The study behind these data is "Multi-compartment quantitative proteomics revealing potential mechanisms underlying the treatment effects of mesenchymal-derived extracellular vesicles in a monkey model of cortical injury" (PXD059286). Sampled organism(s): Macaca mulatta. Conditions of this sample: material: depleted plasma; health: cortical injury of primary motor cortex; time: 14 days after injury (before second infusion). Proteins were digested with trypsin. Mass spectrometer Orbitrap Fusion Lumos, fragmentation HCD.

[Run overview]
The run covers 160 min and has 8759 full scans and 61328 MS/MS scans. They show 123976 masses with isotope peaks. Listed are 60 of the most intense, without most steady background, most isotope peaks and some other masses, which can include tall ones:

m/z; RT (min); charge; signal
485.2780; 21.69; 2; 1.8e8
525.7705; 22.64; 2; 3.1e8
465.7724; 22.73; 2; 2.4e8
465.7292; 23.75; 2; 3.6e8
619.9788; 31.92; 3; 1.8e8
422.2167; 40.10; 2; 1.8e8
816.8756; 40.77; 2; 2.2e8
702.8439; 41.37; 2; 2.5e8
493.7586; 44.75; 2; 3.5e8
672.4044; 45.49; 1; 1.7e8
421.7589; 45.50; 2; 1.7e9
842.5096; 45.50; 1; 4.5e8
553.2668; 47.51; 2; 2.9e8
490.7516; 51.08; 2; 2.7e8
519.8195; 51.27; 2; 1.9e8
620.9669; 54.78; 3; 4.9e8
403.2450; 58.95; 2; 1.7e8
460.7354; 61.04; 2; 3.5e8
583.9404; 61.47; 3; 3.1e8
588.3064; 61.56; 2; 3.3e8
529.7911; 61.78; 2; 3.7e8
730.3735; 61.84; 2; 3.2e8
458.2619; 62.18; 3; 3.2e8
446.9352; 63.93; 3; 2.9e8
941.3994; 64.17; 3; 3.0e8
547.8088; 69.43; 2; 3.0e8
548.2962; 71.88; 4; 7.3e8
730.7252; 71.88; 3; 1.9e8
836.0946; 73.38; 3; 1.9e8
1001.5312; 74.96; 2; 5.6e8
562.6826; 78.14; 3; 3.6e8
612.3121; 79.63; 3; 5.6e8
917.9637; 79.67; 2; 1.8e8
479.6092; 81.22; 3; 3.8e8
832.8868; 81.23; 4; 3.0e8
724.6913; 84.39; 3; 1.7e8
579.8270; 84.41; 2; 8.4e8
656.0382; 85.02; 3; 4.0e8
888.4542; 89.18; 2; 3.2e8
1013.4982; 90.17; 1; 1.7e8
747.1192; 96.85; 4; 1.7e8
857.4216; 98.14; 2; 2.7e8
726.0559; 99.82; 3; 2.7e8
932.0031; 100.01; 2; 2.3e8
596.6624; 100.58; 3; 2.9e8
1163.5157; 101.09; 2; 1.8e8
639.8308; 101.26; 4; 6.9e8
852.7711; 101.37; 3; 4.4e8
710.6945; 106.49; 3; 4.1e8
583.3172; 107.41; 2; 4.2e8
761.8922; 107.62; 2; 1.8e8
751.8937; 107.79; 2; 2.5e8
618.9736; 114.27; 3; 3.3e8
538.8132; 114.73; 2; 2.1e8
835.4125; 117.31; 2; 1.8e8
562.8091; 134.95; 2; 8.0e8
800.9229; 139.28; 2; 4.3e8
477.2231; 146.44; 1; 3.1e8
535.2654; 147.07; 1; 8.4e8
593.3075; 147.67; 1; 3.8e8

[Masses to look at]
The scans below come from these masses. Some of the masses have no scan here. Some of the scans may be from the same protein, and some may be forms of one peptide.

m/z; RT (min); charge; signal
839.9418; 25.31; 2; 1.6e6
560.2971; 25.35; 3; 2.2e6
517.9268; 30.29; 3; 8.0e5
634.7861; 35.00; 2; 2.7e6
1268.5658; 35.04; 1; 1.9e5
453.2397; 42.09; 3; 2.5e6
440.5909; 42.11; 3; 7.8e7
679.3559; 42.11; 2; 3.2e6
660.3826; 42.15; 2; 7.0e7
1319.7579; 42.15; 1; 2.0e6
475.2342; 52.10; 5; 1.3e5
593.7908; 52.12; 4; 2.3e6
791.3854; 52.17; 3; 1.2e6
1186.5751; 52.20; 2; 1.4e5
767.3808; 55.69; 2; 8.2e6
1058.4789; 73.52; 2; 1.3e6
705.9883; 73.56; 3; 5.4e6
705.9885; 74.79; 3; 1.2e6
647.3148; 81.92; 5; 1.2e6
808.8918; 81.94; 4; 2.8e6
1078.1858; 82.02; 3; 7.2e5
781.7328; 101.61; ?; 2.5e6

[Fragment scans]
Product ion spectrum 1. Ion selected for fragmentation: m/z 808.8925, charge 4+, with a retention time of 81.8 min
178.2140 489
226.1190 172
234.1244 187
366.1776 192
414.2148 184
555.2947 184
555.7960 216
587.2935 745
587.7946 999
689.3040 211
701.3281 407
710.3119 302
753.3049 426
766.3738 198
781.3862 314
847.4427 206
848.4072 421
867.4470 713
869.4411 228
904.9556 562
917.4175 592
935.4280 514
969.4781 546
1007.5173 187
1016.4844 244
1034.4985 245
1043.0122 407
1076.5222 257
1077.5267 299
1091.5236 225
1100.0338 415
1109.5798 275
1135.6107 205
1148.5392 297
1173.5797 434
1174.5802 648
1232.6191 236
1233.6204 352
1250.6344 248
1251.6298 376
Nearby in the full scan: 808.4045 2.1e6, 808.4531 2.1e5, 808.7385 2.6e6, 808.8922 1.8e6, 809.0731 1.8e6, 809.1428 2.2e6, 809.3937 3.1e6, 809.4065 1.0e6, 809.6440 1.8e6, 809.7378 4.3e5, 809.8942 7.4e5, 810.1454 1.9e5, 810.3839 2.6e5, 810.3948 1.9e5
Fragment assignments: 766.3738 [y6], 1007.5173 [y8 +QI], 1135.6107 [y9 +K], 847.4427 [y14²⁺], 904.9556 [y15²⁺ +D], 969.4781 [y16²⁺ +E], 1043.0122 [y17²⁺ +F], 1100.0338 [y18²⁺ +N], 414.2148 [b3 +LYH], 701.3281 [b6 +SEA], 935.4280 [b8 +FS], 1034.4985 [b9 +V], 1148.5392 [b10 +N], 1091.5236 [y18-NH3²⁺], 917.4175 [b8-H2O], 1016.4844 [b9-H2O]
Possible sequences:
1. LYHSEAFSVNFEDTEEAKKQINNYVEK (90%)
Protein: Alpha-1-antitrypsin (SERPINA1, F6U0C8)
Probably co-isolated: DHLHGPPLPQGTPPLLPM(ox)SC(cam)SR [z=3] - 366.1776 [b3], 753.3049 [y6], 867.4470 [b8], 1076.5222 [y9], 1173.5797 [y10], 1250.6344 [b12]

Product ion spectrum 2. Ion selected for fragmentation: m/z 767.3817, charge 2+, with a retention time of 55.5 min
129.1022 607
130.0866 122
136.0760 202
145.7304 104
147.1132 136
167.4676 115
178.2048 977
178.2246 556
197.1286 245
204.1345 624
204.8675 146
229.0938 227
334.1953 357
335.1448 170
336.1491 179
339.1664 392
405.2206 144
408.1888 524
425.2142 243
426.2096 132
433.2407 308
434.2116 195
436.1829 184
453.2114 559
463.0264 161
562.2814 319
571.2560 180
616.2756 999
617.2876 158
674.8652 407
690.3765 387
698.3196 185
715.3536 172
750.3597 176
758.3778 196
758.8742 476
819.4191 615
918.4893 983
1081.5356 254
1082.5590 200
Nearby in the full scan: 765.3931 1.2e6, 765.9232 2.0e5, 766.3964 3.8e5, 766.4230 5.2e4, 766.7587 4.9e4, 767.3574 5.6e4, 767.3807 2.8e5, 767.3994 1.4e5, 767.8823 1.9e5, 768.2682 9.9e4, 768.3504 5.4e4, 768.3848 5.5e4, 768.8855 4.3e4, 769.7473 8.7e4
Fragment assignments: 147.1132 [y1 +K], 204.1345 [y2 +G], 433.2407 [y4 +TQ], 562.2814 [y5 +E], 690.3765 [y6 +K], 819.4191 [y7 +E], 918.4893 [y8 +V], 1081.5356 [y9 +Y], 339.1664 [b3 +(pyro)-QIN], 453.2114 [b4 +N], 616.2756 [b5 +Y], 129.1022 [y1-H2O], 130.0866 [y1-NH3], 436.1829 [b4-NH3], 698.3196 [b6-NH3], 197.1286 [a2], 425.2142 [a4], 758.3778 [prec-H2O²⁺], 758.8742 [prec-NH3²⁺], 229.0938 [int NN], 136.0760 [imm Y]
Possible sequences:
1. (pyro)-QINNYVEKETQGK (99%)
Protein: Alpha-1-antitrypsin (SERPINA1, F6U0C8)

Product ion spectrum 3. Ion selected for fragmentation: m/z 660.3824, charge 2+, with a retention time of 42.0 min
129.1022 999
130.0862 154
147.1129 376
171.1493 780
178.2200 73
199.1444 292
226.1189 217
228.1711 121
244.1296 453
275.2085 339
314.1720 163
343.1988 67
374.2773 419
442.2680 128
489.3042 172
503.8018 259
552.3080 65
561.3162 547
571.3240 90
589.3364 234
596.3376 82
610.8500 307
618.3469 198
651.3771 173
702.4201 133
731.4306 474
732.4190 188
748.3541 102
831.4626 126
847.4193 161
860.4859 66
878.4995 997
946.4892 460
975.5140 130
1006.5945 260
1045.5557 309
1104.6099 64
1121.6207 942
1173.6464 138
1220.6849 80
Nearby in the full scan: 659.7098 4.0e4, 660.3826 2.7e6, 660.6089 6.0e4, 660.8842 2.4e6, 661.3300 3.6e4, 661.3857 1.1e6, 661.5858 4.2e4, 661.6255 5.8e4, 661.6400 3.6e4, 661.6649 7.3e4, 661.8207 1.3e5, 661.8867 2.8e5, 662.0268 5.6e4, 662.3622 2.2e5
Fragment assignments: 147.1129 [y1 +K], 275.2085 [y2 +K], 374.2773 [y3 +V], 489.3042 [y4 +D], 618.3469 [y5 +E], 731.4306 [y6 +L], 878.4995 [y7 +F], 1006.5945 [y8 +K], 503.8018 [y8²⁺], 1121.6207 [y9 +D], 561.3162 [y9²⁺], 1220.6849 [y10 +V], 610.8500 [y10²⁺], 199.1444 [b2 +VV], 314.1720 [b3 +D], 442.2680 [b4 +K], 589.3364 [b5 +F], 702.4201 [b6 +L], 831.4626 [b7 +E], 946.4892 [b8 +D], 1045.5557 [b9 +V], 1173.6464 [b10 +K], 129.1022 [y1-H2O], 130.0862 [y1-NH3], 860.4859 [y7-H2O], 552.3080 [y9-H2O²⁺], 571.3240 [b5-H2O], 343.1988 [b6-NH3²⁺], 171.1493 [a2], 651.3771 [prec-H2O²⁺], 228.1711 [int VK], 244.1296 [int DK]
Possible sequences:
1. VVDKFLEDVKK (99%)
Protein: Alpha-1-antitrypsin (SERPINA1, F6U0C8)

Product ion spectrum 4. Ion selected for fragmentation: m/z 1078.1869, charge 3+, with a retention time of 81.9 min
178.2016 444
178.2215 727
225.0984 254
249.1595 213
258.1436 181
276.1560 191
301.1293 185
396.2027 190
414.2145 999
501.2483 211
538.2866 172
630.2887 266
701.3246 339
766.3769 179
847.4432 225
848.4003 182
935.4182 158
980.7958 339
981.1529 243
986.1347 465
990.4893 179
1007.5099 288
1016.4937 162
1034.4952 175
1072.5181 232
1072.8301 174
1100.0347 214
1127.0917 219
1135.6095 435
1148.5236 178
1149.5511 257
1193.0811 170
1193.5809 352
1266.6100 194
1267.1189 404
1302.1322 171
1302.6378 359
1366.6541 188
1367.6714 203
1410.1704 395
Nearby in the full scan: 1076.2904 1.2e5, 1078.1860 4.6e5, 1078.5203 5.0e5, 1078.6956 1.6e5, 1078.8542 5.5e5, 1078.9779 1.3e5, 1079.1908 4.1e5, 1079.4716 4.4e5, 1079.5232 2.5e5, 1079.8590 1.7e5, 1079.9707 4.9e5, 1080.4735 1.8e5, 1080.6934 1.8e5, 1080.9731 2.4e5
The same neutral mass as scan 1, at another charge and at about the same time. Shared peaks include scan 1's b8, b9, b10, y6, y8, y9, y14²⁺ and y18²⁺.
Fragment assignments: 276.1560 [y2 +EK], 538.2866 [y4 +YV], 766.3769 [y6 +NN], 1007.5099 [y8 +QI], 1135.6095 [y9 +K], 847.4432 [y14²⁺], 1100.0347 [y18²⁺], 1149.5511 [y19²⁺ +V], 1193.0811 [y20²⁺ +S], 1266.6100 [y21²⁺ +F], 1302.1322 [y22²⁺ +A], 1366.6541 [y23²⁺ +E], 1410.1704 [y24²⁺ +S], 986.1347 [y25³⁺ +H], 414.2145 [b3 +LYH], 501.2483 [b4 +S], 630.2887 [b5 +E], 701.3246 [b6 +A], 848.4003 [b7 +F], 935.4182 [b8 +S], 1034.4952 [b9 +V], 1148.5236 [b10 +N], 258.1436 [y2-H2O], 990.4893 [y8-NH3], 396.2027 [b3-H2O], 1016.4937 [b9-H2O], 249.1595 [a2], 1072.5181 [prec-NH3³⁺], 225.0984 [int HS], 301.1293 [int YH], 1193.5809 [y20²⁺ M+1], 1267.1189 [y21²⁺ M+1], 1302.6378 [y22²⁺ M+1]
Possible sequences:
1. LYHSEAFSVNFEDTEEAKKQINNYVEK (99%)
Protein: Alpha-1-antitrypsin (SERPINA1, F6U0C8)

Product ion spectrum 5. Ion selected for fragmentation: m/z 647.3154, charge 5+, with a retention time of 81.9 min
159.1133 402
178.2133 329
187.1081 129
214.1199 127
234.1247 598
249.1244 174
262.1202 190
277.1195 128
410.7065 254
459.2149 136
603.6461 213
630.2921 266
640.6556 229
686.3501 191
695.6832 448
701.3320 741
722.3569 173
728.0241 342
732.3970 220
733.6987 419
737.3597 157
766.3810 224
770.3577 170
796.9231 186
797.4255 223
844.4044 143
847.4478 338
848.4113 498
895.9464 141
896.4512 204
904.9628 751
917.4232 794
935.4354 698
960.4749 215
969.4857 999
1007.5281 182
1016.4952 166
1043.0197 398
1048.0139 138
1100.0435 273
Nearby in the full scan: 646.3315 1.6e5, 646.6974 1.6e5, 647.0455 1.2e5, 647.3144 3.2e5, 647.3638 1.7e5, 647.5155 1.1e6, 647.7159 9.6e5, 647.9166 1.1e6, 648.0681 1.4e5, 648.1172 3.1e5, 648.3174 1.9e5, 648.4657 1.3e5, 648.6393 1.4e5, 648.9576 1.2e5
The same neutral mass as scan 1, in a different charge state and at about the same time. The peaks in common include that scan's b8, y6, y8, y14²⁺, y15²⁺, y16²⁺, y17²⁺ and y18²⁺.
Fragment assignments: 766.3810 [y6], 1007.5281 [y8 +QI], 732.3970 [y12²⁺], 796.9231 [y13²⁺ +E], 847.4478 [y14²⁺ +T], 904.9628 [y15²⁺ +D], 603.6461 [y15³⁺], 969.4857 [y16²⁺ +E], 1043.0197 [y17²⁺ +F], 695.6832 [y17³⁺], 1100.0435 [y18²⁺ +N], 733.6987 [y18³⁺], 630.2921 [b5], 701.3320 [b6 +A], 935.4354 [b8 +FS], 896.4512 [y15-NH3²⁺], 960.4749 [y16-H2O²⁺], 917.4232 [b8-H2O], 459.2149 [b8-H2O²⁺], 1016.4952 [b9-H2O], 159.1133 [int SV-CO], 187.1081 [int SV], 214.1199 [int VN], 234.1247 [int NF-CO], 249.1244 [int FE-CO], 262.1202 [int NF], 277.1195 [int FE], 797.4255 [y13²⁺ M+1]
Possible sequences:
1. LYHSEAFSVNFEDTEEAKKQINNYVEK (90%)
Protein: Alpha-1-antitrypsin (SERPINA1, F6U0C8)

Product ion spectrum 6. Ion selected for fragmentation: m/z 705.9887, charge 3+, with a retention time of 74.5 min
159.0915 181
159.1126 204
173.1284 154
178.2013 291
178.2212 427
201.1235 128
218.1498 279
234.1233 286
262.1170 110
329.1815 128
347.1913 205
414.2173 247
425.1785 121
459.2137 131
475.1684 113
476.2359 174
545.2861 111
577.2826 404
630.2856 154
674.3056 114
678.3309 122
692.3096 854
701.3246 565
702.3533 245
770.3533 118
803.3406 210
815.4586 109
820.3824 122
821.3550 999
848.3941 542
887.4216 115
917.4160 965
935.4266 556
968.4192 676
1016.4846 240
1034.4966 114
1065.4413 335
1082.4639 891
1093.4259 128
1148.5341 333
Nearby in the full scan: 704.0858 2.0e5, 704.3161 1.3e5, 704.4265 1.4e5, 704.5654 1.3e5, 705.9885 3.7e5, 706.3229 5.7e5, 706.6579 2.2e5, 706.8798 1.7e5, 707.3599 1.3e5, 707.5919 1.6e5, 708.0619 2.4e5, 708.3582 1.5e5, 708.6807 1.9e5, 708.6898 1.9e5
Relative to scan 4, this peptide measures about 1116.59 Da lighter. Shared peaks include scan 4's b3, b5, b6, b7, b8, b9 and b10.
Fragment assignments: 218.1498 [y2 +AK], 347.1913 [y3 +E], 476.2359 [y4 +E], 577.2826 [y5 +T], 692.3096 [y6 +D], 821.3550 [y7 +E], 968.4192 [y8 +F], 1082.4639 [y9 +N], 414.2173 [b3 +LYH], 630.2856 [b5 +SE], 701.3246 [b6 +A], 848.3941 [b7 +F], 935.4266 [b8 +S], 1034.4966 [b9 +V], 1148.5341 [b10 +N], 201.1235 [y2-NH3], 329.1815 [y3-H2O], 459.2137 [y4-NH3], 674.3056 [y6-H2O], 803.3406 [y7-H2O], 1065.4413 [y9-NH3], 917.4160 [b8-H2O], 1016.4846 [b9-H2O], 234.1233 [int NF-CO], 262.1170 [int NF], 425.1785 [int HSEA], 475.1684 [int EDTE]
Possible sequences:
1. LYHSEAFSVNFEDTEEAK (99%)
Protein: Alpha-1-antitrypsin (SERPINA1, F6U0C8)

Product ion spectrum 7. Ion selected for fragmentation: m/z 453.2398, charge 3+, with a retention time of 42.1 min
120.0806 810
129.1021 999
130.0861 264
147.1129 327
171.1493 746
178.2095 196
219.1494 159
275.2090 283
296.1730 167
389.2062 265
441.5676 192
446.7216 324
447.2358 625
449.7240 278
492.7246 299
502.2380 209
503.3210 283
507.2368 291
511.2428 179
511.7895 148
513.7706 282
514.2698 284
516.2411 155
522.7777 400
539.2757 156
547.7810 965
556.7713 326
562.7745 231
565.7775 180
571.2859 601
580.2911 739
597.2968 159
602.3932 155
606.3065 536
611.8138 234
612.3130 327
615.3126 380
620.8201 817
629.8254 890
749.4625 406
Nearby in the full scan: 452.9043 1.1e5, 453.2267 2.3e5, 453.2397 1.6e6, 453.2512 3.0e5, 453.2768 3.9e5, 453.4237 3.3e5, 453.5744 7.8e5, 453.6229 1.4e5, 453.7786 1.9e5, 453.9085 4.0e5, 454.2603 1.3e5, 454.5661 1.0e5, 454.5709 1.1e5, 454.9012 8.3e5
Against scan 3, this peptide measures about 37.95 Da heavier. Shared peaks include scan 3's y1 and y2. Shifted by that mass, divided by the ion's charge: that scan's y8²⁺ to 522.7777, y9²⁺ to 580.2911, y10²⁺ to 629.8254.
Fragment assignments: 147.1129 [y1 +K], 275.2090 [y2 +K], 522.7777 [y8²⁺], 580.2911 [y9²⁺ +D], 629.8254 [y10²⁺ +V], 492.7246 [b8²⁺], 606.3065 [b10²⁺ +VK], 129.1021 [y1-H2O], 130.0861 [y1-NH3], 449.7240 [y7-H2O²⁺], 513.7706 [y8-H2O²⁺], 571.2859 [y9-H2O²⁺], 620.8201 [y10-H2O²⁺], 597.2968 [b10-H2O²⁺], 171.1493 [a2], 447.2358 [prec-H2O³⁺], 120.0806 [imm F], 514.2698 [y8-H2O²⁺ M+1]
Possible sequences:
1. VVDKFLEDVKK with a calcium ion in place of two protons (+37.947 Da) (unlocalised) (90%)
Protein: Alpha-1-antitrypsin (SERPINA1, F6U0C8)

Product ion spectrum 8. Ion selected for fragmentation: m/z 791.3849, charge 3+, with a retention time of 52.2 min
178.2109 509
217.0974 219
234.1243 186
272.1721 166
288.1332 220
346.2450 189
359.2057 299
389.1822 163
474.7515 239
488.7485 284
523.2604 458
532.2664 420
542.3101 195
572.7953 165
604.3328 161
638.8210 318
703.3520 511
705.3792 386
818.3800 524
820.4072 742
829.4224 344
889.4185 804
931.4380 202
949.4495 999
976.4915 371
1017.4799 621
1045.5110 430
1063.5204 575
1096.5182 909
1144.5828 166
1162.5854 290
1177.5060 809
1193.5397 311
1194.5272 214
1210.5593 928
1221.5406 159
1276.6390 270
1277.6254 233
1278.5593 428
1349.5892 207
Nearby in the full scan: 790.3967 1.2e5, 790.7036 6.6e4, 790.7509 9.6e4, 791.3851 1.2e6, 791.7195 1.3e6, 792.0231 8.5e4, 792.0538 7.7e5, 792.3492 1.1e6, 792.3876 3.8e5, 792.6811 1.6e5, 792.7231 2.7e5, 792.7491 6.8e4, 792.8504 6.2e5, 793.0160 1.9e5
Fragment assignments: 346.2450 [y3 +AKK], 604.3328 [y5 +EE], 705.3792 [y6 +T], 820.4072 [y7 +D], 949.4495 [y8 +E], 1096.5182 [y9 +F], 1210.5593 [y10 +N], 542.3101 [b4], 829.4224 [b7 +SEA], 976.4915 [b8 +F], 488.7485 [b8²⁺], 1063.5204 [b9 +S], 532.2664 [b9²⁺], 1162.5854 [b10 +V], 1276.6390 [b11 +N], 638.8210 [b11²⁺], 931.4380 [y8-H2O], 1193.5397 [y10-NH3], 1045.5110 [b9-H2O], 523.2604 [b9-H2O²⁺], 1144.5828 [b10-H2O], 572.7953 [b10-H2O²⁺], 703.3520 [b12-H2O²⁺]
Possible sequences:
1. KLYHSEAFSVNFEDTEEAKK (99%)
Protein: Alpha-1-antitrypsin (SERPINA1, F6U0C8)
Probably co-isolated: FSATC(cam)QADGTWSPR [z=2] - 272.1721 [y2], 359.2057 [y3], 818.3800 [y7], 889.4185 [y8], 1017.4799 [y9], 1177.5060 [y10], 1278.5593 [y11], 1349.5892 [y12]

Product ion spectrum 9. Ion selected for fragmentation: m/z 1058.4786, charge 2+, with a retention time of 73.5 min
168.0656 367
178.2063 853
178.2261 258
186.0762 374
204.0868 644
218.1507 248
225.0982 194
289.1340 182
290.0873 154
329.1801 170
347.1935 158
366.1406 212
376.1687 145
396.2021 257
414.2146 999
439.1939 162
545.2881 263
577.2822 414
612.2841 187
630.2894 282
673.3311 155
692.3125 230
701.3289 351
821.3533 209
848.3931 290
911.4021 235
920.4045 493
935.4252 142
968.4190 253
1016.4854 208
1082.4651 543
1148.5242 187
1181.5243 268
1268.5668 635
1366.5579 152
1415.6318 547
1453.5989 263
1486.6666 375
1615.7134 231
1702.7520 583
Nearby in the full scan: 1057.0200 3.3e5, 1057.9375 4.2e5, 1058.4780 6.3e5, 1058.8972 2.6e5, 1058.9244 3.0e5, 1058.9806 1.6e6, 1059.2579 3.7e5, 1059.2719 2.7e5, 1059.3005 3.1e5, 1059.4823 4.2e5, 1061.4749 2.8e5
The same neutral mass as scan 6, at another charge. Shared peaks include scan 6's b8, y2, y3, y5, y6, y7, y8 and y9.
Fragment assignments: 218.1507 [y2 +AK], 347.1935 [y3 +E], 577.2822 [y5 +TE], 692.3125 [y6 +D], 821.3533 [y7 +E], 968.4190 [y8 +F], 1082.4651 [y9 +N], 1181.5243 [y10 +V], 1268.5668 [y11 +S], 1415.6318 [y12 +F], 1486.6666 [y13 +A], 1615.7134 [y14 +E], 1702.7520 [y15 +S], 920.4045 [y16²⁺ +H], 414.2146 [b3 +LYH], 630.2894 [b5 +SE], 701.3289 [b6 +A], 848.3931 [b7 +F], 935.4252 [b8 +S], 329.1801 [y3-H2O], 911.4021 [y16-H2O²⁺], 396.2021 [b3-H2O], 612.2841 [b5-H2O], 1016.4854 [b9-H2O], 673.3311 [a6], 225.0982 [int HS]
Possible sequences:
1. LYHSEAFSVNFEDTEEAK (99%)
Protein: Alpha-1-antitrypsin (SERPINA1, F6U0C8)

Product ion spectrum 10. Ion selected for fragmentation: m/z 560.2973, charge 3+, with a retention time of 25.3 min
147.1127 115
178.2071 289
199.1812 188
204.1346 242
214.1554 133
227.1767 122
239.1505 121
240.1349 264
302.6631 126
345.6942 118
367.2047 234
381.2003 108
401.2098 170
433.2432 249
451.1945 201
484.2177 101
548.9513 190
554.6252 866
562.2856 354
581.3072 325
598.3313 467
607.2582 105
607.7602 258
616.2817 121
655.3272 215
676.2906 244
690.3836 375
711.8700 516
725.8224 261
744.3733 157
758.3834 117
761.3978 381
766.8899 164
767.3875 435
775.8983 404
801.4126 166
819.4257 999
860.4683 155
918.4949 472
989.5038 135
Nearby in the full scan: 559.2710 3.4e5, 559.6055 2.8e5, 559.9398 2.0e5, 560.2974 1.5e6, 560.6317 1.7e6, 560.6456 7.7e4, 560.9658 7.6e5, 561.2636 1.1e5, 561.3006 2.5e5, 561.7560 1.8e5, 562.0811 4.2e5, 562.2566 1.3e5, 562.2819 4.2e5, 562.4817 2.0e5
Against scan 2, the neutral mass is about 145.12 Da heavier. The peaks in common include scan 2's y1, y2, y4, y5, y6, y7 and y8. Shifted by that mass: that scan's b4 to 598.3313 (b5 here), b5 to 761.3978 (b6 here).
Fragment assignments: 147.1127 [y1 +K], 204.1346 [y2 +G], 433.2432 [y4 +TQ], 562.2856 [y5 +E], 690.3836 [y6 +K], 345.6942 [y6²⁺], 819.4257 [y7 +E], 918.4949 [y8 +V], 655.3272 [y11²⁺ +NNY], 711.8700 [y12²⁺ +I], 775.8983 [y13²⁺ +Q], 598.3313 [b5], 761.3978 [b6 +Y], 381.2003 [b6²⁺], 860.4683 [b7 +V], 989.5038 [b8 +E], 766.8899 [b13²⁺], 801.4126 [y7-H2O], 401.2098 [y7-H2O²⁺], 767.3875 [y13-NH3²⁺], 239.1505 [b2-H2O], 240.1349 [b2-NH3], 581.3072 [b5-NH3], 744.3733 [b6-NH3], 758.3834 [b13-NH3²⁺], 554.6252 [prec-NH3³⁺]
Possible sequences:
1. KQINNYVEKETQGK (99%)
Protein: Alpha-1-antitrypsin (SERPINA1, F6U0C8)

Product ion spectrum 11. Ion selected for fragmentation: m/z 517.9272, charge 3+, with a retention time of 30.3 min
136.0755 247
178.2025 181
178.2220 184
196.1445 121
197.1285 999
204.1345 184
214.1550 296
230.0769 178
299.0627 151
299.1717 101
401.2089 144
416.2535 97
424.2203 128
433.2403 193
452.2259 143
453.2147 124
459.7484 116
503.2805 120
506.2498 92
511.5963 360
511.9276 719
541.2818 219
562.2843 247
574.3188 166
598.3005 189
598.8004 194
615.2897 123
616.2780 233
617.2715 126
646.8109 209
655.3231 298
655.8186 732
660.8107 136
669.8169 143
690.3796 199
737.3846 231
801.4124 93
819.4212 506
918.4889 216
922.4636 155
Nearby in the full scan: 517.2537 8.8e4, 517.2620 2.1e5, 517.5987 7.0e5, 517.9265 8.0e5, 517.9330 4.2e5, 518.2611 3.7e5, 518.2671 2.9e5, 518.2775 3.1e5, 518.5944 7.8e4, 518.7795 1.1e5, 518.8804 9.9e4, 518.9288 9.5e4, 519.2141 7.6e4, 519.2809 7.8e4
Fragment assignments: 204.1345 [y2 +GK], 433.2403 [y4 +TQ], 562.2843 [y5 +E], 690.3796 [y6 +K], 819.4212 [y7 +E], 918.4889 [y8 +V], 459.7484 [y8²⁺], 541.2818 [y9²⁺ +Y], 598.3005 [y10²⁺ +N], 655.8186 [y11²⁺ +N(deam)], 801.4124 [y7-H2O], 401.2089 [y7-H2O²⁺], 646.8109 [y11-H2O²⁺], 453.2147 [b4-H2O], 616.2780 [b5-H2O], 214.1550 [a2], 511.9276 [prec-H2O³⁺], 230.0769 [int N(deam)N], 136.0755 [imm Y], 598.8004 [y10²⁺ M+1]
Possible sequences:
1. QIN(deam)NYVEKETQGK (45%)
2. Q(deam)INNYVEKETQGK (25%)
3. QINN(deam)YVEKETQGK (25%)
Protein: Alpha-1-antitrypsin (SERPINA1, F6U0C8)

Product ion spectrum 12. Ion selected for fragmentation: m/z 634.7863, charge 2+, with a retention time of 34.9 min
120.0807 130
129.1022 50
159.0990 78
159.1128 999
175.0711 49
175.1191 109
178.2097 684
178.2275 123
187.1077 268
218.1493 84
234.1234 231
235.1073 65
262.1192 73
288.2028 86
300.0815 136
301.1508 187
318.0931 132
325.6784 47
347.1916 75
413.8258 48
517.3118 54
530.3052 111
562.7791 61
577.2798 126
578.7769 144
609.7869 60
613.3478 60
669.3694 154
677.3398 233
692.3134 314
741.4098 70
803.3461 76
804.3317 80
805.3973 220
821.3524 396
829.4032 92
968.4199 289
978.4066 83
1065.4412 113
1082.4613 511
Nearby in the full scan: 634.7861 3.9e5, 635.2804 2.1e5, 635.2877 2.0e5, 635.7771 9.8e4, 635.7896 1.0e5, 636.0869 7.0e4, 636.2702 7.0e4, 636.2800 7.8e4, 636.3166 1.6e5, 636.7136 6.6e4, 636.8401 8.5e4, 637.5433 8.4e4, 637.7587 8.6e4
Relative to scan 9, this peptide measures about 847.38 Da lighter. Recurring here: scan 9's y2, y3, y5, y6, y7, y8 and y9.
Fragment assignments: 218.1493 [y2 +AK], 347.1916 [y3 +E], 577.2798 [y5 +TE], 692.3134 [y6 +D], 821.3524 [y7 +E], 968.4199 [y8 +F], 1082.4613 [y9 +N], 187.1077 [b2 +SV], 301.1508 [b3 +N], 129.1022 [y1-H2O], 803.3461 [y7-H2O], 804.3317 [y7-NH3], 1065.4412 [y9-NH3], 159.1128 [a2], 234.1234 [int NF-CO], 262.1192 [int NF], 120.0807 [imm F]
Possible sequences:
1. SVNFEDTEEAK (99%)
Protein: Alpha-1-antitrypsin (SERPINA1, F6U0C8)

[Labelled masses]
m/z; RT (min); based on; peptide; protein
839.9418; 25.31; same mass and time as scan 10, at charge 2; KQINNYVEKETQGK; SERPINA1
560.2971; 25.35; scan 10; KQINNYVEKETQGK; SERPINA1
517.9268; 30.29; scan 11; QIN(deam)NYVEKETQGK (site uncertain); SERPINA1
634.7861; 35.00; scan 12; SVNFEDTEEAK; SERPINA1
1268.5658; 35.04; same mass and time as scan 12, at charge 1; SVNFEDTEEAK; SERPINA1
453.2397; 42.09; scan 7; VVDKFLEDVKK with a calcium ion in place of two protons (+37.947 Da); the site is not settled; SERPINA1
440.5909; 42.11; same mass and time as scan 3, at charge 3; VVDKFLEDVKK; SERPINA1
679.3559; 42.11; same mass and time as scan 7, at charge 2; VVDKFLEDVKK, carrying a calcium ion in place of two protons (+37.947 Da) at an undetermined site; SERPINA1
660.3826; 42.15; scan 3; VVDKFLEDVKK; SERPINA1
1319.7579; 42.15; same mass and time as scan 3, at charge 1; VVDKFLEDVKK; SERPINA1
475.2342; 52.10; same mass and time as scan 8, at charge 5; KLYHSEAFSVNFEDTEEAKK; SERPINA1
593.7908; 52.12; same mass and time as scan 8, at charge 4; KLYHSEAFSVNFEDTEEAKK; SERPINA1
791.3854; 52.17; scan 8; KLYHSEAFSVNFEDTEEAKK; SERPINA1
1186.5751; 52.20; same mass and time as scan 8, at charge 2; KLYHSEAFSVNFEDTEEAKK; SERPINA1
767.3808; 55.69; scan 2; (pyro)-QINNYVEKETQGK; SERPINA1
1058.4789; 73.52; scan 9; LYHSEAFSVNFEDTEEAK; SERPINA1
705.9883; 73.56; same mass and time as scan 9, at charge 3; LYHSEAFSVNFEDTEEAK; SERPINA1
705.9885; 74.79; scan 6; LYHSEAFSVNFEDTEEAK; SERPINA1
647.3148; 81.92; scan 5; LYHSEAFSVNFEDTEEAKKQINNYVEK; SERPINA1
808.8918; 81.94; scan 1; LYHSEAFSVNFEDTEEAKKQINNYVEK; SERPINA1
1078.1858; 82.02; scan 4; LYHSEAFSVNFEDTEEAKKQINNYVEK; SERPINA1
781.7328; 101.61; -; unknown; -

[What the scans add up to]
- Scans 1, 2, 3, 4, 5, 6, 7, 8, 9, 10, 11 and 12: 7 peptides of Alpha-1-antitrypsin (SERPINA1, F6U0C8). These scans cover residues 190-232 of its 458 residues.